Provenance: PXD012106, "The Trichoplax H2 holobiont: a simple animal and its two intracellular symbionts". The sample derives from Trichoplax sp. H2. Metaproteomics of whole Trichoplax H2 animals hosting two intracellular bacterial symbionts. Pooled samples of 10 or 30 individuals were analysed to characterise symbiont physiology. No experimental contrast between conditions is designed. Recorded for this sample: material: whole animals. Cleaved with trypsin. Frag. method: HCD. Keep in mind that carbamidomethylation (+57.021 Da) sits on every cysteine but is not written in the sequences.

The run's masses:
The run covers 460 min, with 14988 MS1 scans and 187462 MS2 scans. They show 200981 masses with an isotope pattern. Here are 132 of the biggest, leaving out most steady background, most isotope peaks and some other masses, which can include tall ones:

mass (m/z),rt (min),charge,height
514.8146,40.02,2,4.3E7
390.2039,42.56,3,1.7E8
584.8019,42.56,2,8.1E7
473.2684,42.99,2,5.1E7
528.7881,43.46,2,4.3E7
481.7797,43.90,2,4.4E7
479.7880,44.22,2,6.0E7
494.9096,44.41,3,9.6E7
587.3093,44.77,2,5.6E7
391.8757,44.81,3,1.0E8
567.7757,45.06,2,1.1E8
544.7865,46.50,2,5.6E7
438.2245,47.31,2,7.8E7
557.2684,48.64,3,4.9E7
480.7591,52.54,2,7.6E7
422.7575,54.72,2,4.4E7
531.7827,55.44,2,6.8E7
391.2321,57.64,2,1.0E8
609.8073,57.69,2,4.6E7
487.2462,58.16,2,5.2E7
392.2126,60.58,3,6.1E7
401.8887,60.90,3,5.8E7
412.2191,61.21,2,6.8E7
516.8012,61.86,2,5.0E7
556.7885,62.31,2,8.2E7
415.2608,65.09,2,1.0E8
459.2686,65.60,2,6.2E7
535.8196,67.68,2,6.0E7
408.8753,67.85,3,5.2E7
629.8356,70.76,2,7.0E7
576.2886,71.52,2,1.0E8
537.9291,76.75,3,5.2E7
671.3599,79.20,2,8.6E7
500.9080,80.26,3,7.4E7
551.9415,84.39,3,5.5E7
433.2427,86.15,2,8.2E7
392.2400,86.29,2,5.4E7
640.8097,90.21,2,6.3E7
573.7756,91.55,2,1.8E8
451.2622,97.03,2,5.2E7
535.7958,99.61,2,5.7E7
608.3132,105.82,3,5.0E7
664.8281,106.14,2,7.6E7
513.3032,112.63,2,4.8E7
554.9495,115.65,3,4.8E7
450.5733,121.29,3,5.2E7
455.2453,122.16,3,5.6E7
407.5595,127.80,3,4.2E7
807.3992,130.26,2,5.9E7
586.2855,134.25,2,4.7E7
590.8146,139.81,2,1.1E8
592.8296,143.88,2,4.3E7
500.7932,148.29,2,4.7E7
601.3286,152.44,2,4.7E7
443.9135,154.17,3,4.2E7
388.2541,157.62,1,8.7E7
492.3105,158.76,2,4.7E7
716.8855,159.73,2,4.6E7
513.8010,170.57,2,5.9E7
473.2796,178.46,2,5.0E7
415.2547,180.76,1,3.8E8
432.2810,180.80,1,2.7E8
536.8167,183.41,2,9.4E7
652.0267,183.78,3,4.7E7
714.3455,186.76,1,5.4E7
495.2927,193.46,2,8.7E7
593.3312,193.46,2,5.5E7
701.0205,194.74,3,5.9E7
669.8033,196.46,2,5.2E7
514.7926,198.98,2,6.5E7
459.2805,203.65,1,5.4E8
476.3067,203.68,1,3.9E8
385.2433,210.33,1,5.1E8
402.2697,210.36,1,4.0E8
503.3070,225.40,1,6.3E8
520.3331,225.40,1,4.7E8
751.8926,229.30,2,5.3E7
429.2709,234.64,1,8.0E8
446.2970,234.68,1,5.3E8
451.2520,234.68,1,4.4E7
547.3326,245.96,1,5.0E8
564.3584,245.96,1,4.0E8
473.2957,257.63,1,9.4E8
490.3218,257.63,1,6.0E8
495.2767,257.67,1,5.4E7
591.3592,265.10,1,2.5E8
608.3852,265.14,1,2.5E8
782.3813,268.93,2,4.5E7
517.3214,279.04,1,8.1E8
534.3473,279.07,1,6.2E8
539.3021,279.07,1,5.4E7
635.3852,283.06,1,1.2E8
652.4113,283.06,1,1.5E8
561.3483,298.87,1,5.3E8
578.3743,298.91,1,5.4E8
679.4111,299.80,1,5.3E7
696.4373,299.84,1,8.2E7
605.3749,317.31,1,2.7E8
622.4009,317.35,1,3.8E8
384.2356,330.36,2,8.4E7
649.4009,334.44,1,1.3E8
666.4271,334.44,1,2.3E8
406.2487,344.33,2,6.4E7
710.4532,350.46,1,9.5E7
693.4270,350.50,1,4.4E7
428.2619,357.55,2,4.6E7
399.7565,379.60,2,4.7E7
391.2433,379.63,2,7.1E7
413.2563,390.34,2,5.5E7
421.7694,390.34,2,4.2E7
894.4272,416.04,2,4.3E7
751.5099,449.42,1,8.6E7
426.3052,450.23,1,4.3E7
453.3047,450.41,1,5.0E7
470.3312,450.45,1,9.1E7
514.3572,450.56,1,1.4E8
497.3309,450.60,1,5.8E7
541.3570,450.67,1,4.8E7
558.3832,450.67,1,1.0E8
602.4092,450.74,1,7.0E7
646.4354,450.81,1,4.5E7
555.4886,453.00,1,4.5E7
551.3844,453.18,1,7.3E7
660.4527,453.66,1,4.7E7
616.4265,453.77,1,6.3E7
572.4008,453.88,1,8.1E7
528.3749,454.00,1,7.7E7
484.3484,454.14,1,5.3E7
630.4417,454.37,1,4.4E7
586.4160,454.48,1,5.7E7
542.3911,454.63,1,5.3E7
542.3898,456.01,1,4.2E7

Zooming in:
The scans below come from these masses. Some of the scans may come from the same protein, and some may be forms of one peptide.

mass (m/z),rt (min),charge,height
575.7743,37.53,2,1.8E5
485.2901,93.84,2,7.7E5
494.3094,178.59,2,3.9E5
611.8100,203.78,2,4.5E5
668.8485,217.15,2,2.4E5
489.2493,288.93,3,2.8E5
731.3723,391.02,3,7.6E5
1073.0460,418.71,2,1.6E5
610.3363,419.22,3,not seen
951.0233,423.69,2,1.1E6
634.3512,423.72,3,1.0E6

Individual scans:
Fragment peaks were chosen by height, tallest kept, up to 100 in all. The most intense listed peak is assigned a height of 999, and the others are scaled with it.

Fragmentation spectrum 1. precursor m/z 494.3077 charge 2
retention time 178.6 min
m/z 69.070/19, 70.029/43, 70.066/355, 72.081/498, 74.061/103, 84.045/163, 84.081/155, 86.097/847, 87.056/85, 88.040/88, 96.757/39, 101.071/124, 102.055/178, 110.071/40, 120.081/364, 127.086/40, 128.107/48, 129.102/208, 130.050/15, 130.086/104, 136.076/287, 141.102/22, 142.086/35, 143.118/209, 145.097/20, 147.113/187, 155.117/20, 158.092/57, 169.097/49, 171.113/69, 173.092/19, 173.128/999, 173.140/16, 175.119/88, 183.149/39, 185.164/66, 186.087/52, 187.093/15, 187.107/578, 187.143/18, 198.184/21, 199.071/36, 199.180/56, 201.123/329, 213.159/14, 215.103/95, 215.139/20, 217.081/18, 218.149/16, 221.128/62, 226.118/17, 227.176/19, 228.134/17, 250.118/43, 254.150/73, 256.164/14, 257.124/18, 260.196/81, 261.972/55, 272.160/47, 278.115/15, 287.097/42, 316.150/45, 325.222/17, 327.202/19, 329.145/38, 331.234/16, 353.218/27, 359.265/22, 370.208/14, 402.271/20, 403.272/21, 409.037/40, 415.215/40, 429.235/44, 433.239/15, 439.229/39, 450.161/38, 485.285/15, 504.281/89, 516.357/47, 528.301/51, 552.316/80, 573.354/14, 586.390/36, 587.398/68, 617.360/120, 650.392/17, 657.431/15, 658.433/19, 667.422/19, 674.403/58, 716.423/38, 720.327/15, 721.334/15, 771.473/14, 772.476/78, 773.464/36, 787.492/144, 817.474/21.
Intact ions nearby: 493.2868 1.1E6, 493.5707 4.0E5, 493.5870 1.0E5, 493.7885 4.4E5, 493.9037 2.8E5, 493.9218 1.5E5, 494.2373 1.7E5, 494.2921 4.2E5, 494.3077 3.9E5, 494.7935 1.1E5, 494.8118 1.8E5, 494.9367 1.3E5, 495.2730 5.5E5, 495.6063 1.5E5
Explained peaks:
  147.113 y1 +K
  260.196 y2 +L
  359.265 y3 +V
  573.354 y5 +DV
  674.403 y6 +T
  787.492 y7 +I
  201.123 b2 +TV
  129.102 y1-18
  130.086 y1-17
  74.061 a1
  173.128 a2
  316.150 int. TDV
  415.215 int. TDVV
  429.235 int. VITD
  72.081 V immonium
  84.081 K-17 immonium
  86.097 L/I immonium
  88.040 D immonium
Suggested sequence: TVITDVVLK
Match confidence: confident
Probably co-isolated: DVNAAIAALK [z=2] - b2 215.103, b3 329.145, y3 331.234, y4 402.271, y6 586.390, y7 657.431, y8 771.473

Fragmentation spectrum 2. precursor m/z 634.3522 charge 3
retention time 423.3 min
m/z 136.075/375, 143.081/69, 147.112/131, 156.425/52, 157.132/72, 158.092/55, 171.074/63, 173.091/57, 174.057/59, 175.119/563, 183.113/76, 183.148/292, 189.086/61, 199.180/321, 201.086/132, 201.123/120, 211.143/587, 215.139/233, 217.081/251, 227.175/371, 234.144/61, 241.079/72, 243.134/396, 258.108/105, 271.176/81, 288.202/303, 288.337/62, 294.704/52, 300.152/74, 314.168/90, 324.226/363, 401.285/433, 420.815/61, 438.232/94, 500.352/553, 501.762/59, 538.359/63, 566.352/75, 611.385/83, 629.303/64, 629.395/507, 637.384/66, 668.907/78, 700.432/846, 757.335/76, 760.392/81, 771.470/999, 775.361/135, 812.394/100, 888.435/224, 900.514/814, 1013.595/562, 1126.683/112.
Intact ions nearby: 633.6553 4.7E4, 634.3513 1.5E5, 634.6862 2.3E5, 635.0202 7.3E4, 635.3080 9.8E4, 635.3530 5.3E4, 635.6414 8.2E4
Explained peaks:
  175.119 y1 +R
  288.202 y2 +L
  401.285 y3 +I
  500.352 y4 +V
  629.395 y5 +E
  700.432 y6 +A
  771.470 y7 +A
  900.514 y8 +E
  1013.595 y9 +L
  1126.683 y10 +I
  668.907 y12(2+) +PL
  258.108 b3 +GAE
  775.361 b8
  888.435 b9 +I
  158.092 y1-17
  271.176 y2-17
  611.385 y5-18
  143.081 int. AA
  173.091 int. AE-28
  183.148 int. PL-28
  189.086 int. ES-28
  199.180 int. LI-28
  201.086 int. AE
  211.143 int. PL
  215.139 int. LE-28
  217.081 int. ES
  227.175 int. LI
  243.134 int. LE
  300.152 int. AEV
  314.168 int. LEA
  324.226 int. PLI
  566.352 int. PLILE
  136.075 Y immonium
Suggested sequence: GAESGYPLILEAAEVILR
Match confidence: confident

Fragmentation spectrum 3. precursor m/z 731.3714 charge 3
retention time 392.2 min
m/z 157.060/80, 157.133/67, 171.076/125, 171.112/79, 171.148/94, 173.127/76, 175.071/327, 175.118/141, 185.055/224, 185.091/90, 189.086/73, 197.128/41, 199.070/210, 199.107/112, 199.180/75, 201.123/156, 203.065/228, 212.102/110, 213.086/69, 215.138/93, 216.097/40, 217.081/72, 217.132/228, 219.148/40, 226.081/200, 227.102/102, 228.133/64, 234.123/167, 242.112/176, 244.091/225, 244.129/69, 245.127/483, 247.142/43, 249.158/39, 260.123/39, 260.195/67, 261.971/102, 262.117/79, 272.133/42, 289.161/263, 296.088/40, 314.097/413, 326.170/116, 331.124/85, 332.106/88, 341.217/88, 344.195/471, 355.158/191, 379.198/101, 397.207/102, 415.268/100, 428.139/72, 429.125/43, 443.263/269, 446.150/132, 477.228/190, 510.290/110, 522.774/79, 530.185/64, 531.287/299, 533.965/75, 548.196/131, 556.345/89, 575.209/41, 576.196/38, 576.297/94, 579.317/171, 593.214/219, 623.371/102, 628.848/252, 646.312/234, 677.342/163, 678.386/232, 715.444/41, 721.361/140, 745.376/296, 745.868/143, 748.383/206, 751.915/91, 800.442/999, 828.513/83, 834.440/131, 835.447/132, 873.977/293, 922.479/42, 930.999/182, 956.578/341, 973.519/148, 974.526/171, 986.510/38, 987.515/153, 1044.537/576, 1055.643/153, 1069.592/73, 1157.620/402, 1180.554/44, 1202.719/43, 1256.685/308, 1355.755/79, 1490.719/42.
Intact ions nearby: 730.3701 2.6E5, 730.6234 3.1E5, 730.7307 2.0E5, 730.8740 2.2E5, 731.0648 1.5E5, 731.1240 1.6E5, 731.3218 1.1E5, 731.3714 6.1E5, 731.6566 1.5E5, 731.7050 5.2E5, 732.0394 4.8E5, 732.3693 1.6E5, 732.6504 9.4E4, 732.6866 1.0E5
Explained peaks:
  175.118 y1 +R
  289.161 y2 +N
  531.287 y4 +LE
  646.312 y5 +D
  745.376 y6 +V
  987.515 y8 +NK
  1044.537 y9 +G
  522.774 y9(2+)
  1157.620 y10 +L
  579.317 y10(2+)
  1256.685 y11 +V
  628.848 y11(2+)
  1355.755 y12 +V
  678.386 y12(2+)
  751.915 y13(2+) +F
  800.442 y14(2+) +P
  873.977 y15(2+) +F
  930.999 y16(2+) +N
  203.065 b2 +DS
  332.106 b3 +E
  446.150 b4 +N
  593.214 b5 +F
  272.133 y2-17
  922.479 y16-17(2+)
  986.510 y17-18(2+)
  185.055 b2-18
  314.097 b3-18
  428.139 b4-18
  429.125 b4-17
  575.209 b5-18
  576.196 b5-17
  175.071 a2
  171.112 int. LG
  189.086 int. SE-28
  199.070 int. SE-18
  216.097 int. EN-28
  217.081 int. SE
  217.132 int. FP-28
  219.148 int. FV-28
  226.081 int. EN-18
  234.123 int. NF-28
  244.091 int. EN
  245.127 int. FP
  247.142 int. FV
  262.117 int. NF
  331.124 int. SEN
  344.195 int. PFV
  443.263 int. PFVV
  556.345 int. PFVVL
Suggested sequence: DSENFPFVVLGNKVDLENR
Match confidence: confident

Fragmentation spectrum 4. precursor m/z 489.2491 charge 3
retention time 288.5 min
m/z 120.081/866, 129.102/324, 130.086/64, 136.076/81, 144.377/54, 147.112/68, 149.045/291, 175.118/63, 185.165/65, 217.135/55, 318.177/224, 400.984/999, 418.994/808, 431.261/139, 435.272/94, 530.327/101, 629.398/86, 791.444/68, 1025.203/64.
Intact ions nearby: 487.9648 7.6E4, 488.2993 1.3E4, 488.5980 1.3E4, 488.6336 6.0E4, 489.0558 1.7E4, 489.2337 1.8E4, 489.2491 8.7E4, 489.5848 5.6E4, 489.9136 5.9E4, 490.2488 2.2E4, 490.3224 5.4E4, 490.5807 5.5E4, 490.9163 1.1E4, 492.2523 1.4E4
Against scan 3, the neutral mass is about 726.37 Da lighter. Moved by the same mass: that scan's y9 to 318.177 (y3 here), y10 to 431.261 (y4 here), y11 to 530.327 (y5 here), y12 to 629.398 (y6 here).
Explained peaks:
  147.112 y1 +K
  318.177 y3 +GN
  431.261 y4 +L
  530.327 y5 +V
  629.398 y6 +V
  129.102 y1-18
  130.086 y1-17
  120.081 F immonium
Suggested sequence: DSENFPFVVLGNK
Match confidence: fairly confident

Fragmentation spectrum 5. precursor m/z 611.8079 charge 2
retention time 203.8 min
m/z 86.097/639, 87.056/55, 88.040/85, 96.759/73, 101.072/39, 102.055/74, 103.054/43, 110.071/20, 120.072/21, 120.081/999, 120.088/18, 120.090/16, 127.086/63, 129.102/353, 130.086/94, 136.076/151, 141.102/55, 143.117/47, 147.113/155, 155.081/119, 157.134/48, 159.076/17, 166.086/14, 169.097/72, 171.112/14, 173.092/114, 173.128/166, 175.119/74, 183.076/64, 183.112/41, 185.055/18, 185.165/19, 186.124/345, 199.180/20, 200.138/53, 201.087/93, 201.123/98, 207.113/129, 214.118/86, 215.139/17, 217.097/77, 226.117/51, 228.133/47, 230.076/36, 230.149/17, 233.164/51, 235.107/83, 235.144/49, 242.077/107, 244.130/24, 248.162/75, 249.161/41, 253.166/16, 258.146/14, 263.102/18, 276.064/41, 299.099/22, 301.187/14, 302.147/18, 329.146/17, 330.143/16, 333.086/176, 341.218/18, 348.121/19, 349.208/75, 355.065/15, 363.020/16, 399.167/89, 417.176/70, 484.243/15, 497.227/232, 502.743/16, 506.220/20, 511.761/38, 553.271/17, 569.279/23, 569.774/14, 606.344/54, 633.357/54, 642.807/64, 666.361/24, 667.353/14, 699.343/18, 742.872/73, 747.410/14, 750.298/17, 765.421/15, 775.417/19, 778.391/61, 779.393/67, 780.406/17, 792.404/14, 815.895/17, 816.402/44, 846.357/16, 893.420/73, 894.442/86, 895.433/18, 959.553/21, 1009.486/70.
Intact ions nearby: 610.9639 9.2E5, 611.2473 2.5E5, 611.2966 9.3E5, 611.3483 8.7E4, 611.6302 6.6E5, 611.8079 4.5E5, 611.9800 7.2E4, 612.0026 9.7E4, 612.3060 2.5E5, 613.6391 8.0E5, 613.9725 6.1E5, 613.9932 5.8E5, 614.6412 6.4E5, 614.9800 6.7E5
Explained peaks:
  147.113 y1 +K
  633.357 y5
  747.410 y6 +N
  1009.486 y8 +DF
  214.118 b2 +NV
  329.146 b3 +D
  129.102 y1-18
  130.086 y1-17
  87.056 a1
  186.124 a2
  86.097 L/I immonium
  88.040 D immonium
  102.055 E immonium
  120.081 F immonium
Suggested sequence: NVDFNPEFIK
Match confidence: fairly confident
Probably co-isolated: EAFSLFDKDGDGSITTK [z=3] - b2 201.087, y2 248.162, y3 349.208, y6 606.344, y8 778.391, y9 893.420

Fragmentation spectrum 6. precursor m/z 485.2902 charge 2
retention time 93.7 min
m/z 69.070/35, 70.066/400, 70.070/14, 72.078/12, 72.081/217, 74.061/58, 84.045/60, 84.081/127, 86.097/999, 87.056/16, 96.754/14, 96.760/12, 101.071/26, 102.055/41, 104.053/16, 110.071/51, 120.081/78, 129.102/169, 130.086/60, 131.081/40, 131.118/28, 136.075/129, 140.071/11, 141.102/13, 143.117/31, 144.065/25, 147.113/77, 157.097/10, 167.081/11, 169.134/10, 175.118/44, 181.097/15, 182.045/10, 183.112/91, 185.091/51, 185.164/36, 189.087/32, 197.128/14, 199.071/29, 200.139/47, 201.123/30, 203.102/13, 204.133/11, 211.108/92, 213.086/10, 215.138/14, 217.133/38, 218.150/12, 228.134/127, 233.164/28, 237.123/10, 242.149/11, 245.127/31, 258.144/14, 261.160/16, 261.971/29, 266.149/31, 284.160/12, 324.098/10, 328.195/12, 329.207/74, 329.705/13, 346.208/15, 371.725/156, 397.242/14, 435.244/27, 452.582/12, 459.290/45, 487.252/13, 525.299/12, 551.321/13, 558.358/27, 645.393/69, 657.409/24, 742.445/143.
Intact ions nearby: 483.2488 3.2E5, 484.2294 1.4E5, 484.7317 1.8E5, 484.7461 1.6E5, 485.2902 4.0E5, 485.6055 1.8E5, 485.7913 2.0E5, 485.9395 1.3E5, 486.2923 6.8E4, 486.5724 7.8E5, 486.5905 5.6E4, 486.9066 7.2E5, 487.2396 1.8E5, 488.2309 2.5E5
Explained peaks:
  147.113 y1 +K
  218.150 y2 +A
  346.208 y3 +Q
  459.290 y4 +L
  558.358 y5 +V
  645.393 y6 +S
  742.445 y7 +P
  371.725 y7(2+)
  228.134 b2 +IN
  129.102 y1-18
  130.086 y1-17
  201.123 y2-17
  328.195 y3-18
  211.108 b2-17
  200.139 a2
  157.097 int. PS-28
  167.081 int. PS-18
  185.091 int. PS
  242.149 int. LQ
  266.149 int. PSV-18
  284.160 int. PSV
  397.242 int. PSVL
  525.299 int. PSVLQ
  70.066 P immonium
  72.081 V immonium
  84.045 Q-17 immonium
  84.081 K-17 immonium
  86.097 L/I immonium
  87.056 N immonium
  101.071 Q immonium
Suggested sequence: INPSVLQAK
Match confidence: confident

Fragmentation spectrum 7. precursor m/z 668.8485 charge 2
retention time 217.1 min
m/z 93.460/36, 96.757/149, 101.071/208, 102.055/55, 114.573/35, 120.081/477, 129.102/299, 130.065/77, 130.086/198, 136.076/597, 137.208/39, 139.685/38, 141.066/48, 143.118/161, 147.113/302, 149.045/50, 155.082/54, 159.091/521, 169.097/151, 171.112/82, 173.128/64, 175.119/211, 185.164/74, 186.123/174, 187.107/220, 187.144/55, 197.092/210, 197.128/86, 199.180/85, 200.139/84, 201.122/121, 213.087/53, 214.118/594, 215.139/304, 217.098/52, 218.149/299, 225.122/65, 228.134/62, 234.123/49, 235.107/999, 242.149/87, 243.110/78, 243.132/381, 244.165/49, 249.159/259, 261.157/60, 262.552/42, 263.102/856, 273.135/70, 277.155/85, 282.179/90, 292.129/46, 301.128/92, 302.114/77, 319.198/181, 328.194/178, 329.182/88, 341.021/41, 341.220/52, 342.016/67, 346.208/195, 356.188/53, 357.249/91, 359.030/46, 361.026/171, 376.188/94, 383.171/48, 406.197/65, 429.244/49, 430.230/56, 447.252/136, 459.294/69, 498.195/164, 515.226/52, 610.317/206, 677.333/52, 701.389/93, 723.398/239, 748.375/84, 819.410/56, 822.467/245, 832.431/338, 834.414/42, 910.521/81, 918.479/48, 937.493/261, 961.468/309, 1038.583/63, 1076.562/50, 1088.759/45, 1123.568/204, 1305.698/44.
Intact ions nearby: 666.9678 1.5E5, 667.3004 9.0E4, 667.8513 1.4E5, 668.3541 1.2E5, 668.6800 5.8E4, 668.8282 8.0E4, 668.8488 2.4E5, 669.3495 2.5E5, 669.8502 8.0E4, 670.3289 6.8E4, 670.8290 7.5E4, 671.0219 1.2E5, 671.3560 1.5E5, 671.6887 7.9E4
Explained peaks:
  147.113 y1 +K
  218.149 y2 +A
  319.198 y3 +T
  447.252 y4 +Q
  610.317 y5 +Y
  723.398 y6 +L
  822.467 y7 +V
  937.493 y8 +D
  1123.568 y9 +W
  214.118 b2 +VN
  515.226 b4 +WD
  129.102 y1-18
  130.086 y1-17
  200.139 y2-18
  201.122 y2-17
  429.244 y4-18
  430.230 y4-17
  197.092 b2-17
  383.171 b3-17
  498.195 b4-17
  186.123 a2
  101.071 Q immonium
  136.076 Y immonium
  159.091 W immonium
Suggested sequence: VNWDVLYQTAK
Match confidence: confident

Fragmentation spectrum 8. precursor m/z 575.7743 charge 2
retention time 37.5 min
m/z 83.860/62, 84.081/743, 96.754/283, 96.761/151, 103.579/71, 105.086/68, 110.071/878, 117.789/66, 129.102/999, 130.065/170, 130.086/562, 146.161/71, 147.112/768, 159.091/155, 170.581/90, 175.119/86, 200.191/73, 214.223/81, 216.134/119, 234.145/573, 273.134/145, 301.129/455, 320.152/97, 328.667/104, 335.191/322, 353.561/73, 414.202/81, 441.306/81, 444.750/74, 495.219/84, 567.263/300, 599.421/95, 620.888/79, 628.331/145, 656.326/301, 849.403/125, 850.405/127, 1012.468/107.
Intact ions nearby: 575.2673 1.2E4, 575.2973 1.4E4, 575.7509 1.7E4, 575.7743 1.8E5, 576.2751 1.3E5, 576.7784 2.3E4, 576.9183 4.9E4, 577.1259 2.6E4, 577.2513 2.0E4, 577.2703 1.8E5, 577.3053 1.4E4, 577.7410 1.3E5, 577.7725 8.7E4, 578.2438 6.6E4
Explained peaks:
  147.112 y1 +K
  234.145 y2 +S
  335.191 y3 +T
  495.219 y4 +C
  656.326 b5
  328.667 b5(2+)
  129.102 y1-18
  130.086 y1-17
  216.134 y2-18
  320.152 b5-17(2+)
  628.331 a5
  567.263 precursor-17(2+)
  84.081 K-17 immonium
  159.091 W immonium
Suggested sequence: RAQNWCTSK
Match confidence: leaning

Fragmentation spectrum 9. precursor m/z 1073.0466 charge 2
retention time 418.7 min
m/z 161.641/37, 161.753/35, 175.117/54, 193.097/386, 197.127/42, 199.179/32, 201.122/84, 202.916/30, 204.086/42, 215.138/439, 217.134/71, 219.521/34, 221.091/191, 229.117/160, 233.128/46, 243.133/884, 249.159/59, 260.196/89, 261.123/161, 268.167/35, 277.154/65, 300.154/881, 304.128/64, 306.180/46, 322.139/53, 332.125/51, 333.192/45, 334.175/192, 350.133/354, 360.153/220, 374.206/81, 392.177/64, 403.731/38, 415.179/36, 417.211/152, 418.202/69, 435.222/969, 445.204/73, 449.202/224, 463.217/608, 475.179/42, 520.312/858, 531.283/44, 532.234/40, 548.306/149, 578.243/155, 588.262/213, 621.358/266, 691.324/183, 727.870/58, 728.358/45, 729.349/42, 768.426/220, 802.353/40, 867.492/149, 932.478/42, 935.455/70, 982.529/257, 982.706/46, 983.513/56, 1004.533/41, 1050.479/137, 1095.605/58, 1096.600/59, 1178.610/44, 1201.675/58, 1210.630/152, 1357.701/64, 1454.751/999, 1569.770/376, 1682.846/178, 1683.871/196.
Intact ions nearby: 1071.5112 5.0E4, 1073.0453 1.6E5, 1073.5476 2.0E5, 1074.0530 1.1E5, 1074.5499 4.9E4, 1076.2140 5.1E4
Explained peaks:
  260.196 y2 +IK
  520.312 y4 +PY
  621.358 y5 +T
  768.426 y6 +F
  867.492 y7 +V
  982.529 y8 +D
  1095.605 y9 +L
  548.306 y9(2+)
  1210.630 y10 +D
  1357.701 y11 +F
  1454.751 y12 +P
  1569.770 y13 +D
  1682.846 y14 +I
  243.133 b2 +IE
  300.154 b3 +G
  463.217 b4 +Y
  691.324 b6 +ID
  935.455 b8 +PF
  1050.479 b9 +D
  445.204 b4-18
  215.138 a2
  435.222 a4
  193.097 int. GY-28
  201.122 int. ID-28
  221.091 int. GY
  229.117 int. ID
  233.128 int. PY-28
  249.159 int. YI-28
  261.123 int. PY
  277.154 int. YI
  332.125 int. EGY-18
  334.175 int. GYI
  350.133 int. EGY
  360.153 int. DPF
  374.206 int. PYI
  392.177 int. YID
  449.202 int. GYID
  475.179 int. DPFD
  588.262 int. PFDLD
  1096.600 y9 M+1
Suggested sequence: IEGYIDPFDLDVFTPYIK
Match confidence: confident

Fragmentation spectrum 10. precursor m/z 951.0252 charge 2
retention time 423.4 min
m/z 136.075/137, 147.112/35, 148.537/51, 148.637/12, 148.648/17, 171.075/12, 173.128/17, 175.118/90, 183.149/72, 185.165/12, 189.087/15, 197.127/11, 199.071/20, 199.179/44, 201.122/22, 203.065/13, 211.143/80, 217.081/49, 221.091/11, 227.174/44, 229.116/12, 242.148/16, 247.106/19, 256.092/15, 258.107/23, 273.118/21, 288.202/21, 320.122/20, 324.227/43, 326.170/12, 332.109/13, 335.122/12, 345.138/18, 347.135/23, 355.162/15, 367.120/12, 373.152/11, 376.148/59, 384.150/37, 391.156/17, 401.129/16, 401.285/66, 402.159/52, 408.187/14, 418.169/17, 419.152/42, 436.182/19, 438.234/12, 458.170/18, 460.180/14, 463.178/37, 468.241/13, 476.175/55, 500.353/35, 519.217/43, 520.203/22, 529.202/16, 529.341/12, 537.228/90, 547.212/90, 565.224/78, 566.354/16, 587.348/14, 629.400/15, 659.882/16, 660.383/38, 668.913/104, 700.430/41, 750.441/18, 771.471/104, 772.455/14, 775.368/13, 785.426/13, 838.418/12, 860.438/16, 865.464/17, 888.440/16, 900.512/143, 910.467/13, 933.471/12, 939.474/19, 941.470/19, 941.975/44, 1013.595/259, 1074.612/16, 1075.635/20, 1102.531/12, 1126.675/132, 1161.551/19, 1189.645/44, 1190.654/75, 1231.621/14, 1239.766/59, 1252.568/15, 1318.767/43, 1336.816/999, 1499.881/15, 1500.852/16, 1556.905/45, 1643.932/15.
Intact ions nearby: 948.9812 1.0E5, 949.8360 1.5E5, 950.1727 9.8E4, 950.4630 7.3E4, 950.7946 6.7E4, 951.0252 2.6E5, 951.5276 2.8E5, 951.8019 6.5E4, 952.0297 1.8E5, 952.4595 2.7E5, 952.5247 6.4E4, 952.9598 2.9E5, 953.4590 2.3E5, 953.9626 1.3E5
Same neutral mass as scan 2, in a different charge state and at about the same time. Shared peaks include that scan's y4, y5, y6, y7, y8, y9, y10 and y12(2+).
Explained peaks:
  175.118 y1 +R
  288.202 y2 +L
  401.285 y3 +I
  500.353 y4 +V
  629.400 y5 +E
  700.430 y6 +A
  771.471 y7 +A
  900.512 y8 +E
  1013.595 y9 +L
  1126.675 y10 +I
  1239.766 y11 +L
  1336.816 y12 +P
  668.913 y12(2+)
  1499.881 y13 +Y
  750.441 y13(2+)
  1556.905 y14 +G
  1643.932 y15 +S
  258.107 b3 +GAE
  345.138 b4 +S
  402.159 b5 +G
  565.224 b6 +Y
  775.368 b8 +PL
  888.440 b9 +I
  384.150 b5-18
  547.212 b6-18
  537.228 a6
  183.149 int. PL-28
  189.087 int. ES-28
  199.071 int. ES-18
  199.179 int. LI-28
  201.122 int. EV-28
  211.143 int. PL
  217.081 int. ES
  221.091 int. GY
  227.174 int. LI
  229.116 int. EV
  324.227 int. PLI
  566.354 int. PLILE
  136.075 Y immonium
Suggested sequence: GAESGYPLILEAAEVILR
Match confidence: confident

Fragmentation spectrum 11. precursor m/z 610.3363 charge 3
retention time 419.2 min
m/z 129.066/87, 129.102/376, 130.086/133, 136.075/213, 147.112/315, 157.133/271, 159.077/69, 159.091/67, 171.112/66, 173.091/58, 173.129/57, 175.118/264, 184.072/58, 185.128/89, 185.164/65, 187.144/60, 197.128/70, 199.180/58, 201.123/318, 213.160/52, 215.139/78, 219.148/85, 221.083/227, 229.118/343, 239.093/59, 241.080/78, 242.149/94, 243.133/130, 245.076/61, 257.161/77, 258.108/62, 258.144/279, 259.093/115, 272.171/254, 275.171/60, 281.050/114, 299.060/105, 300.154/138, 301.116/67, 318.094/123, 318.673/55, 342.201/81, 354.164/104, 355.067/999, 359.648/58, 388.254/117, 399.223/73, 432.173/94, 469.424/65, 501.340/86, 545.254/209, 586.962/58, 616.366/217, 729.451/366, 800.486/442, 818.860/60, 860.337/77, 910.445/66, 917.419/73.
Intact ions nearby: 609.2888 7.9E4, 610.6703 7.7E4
Explained peaks:
  147.112 y1 +K
  275.171 y2 +Q
  388.254 y3 +L
  501.340 y4 +I
  616.366 y5 +D
  729.451 y6 +L
  800.486 y7 +A
  432.173 b4
  545.254 b5 +L
  129.102 y1-18
  130.086 y1-17
  257.161 y2-18
  258.144 y2-17
  300.154 int. ALD
  342.201 int. LDI
Suggested sequence: SSQELIEELALDILQK
Match confidence: confident

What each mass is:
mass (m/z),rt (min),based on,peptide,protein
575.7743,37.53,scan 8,RAQNWCTSK (uncertain),"Rab7 protein (B3RID8), if the peptide is right"
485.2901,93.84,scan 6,INPSVLQAK,Phosphatidylinositol-specific phospholipase C X domain-containing protein (B3RZ97)
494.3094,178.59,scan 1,TVITDVVLK,Phosphatidylinositol-specific phospholipase C X domain-containing protein (B3RZ97)
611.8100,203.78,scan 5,NVDFNPEFIK,Multifunctional methyltransferase subunit TRM112-like protein (B3RJT0)
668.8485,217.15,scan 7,VNWDVLYQTAK,Multifunctional methyltransferase subunit TRM112-like protein (B3RJT0)
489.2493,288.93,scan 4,DSENFPFVVLGNK,Rab7 protein (B3RID8)
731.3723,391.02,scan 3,DSENFPFVVLGNKVDLENR,Rab7 protein (B3RID8)
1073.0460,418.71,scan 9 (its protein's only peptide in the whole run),IEGYIDPFDLDVFTPYIK,Conserved oligomeric Golgi complex subunit 1 (B3RR44) (rests on one peptide)
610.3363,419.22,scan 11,SSQELIEELALDILQK,AAA+ ATPase domain-containing protein (B3RN07)
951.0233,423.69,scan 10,GAESGYPLILEAAEVILR,Multifunctional methyltransferase subunit TRM112-like protein (B3RJT0)
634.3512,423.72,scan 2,GAESGYPLILEAAEVILR,Multifunctional methyltransferase subunit TRM112-like protein (B3RJT0)

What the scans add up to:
- Scans 1 and 6: 2 peptides of Phosphatidylinositol-specific phospholipase C X domain-containing protein (TRIADDRAFT_57375, B3RZ97, Trichoplax adhaerens). These scans cover residues 5-13 and 94-102 of its 571 residues.
- Scans 2, 5, 7 and 10: 3 peptides of Multifunctional methyltransferase subunit TRM112-like protein (TRIADDRAFT_52665, B3RJT0, Trichoplax adhaerens). These scans cover residues 15-42 and 48-58 of its 124 residues.
- Scans 3 and 4: 2 peptides of Rab7 protein (TRIADDRAFT_20105, B3RID8, Trichoplax adhaerens). These scans cover residues 114-132 of its 205 residues. Scan 8 may belong here too.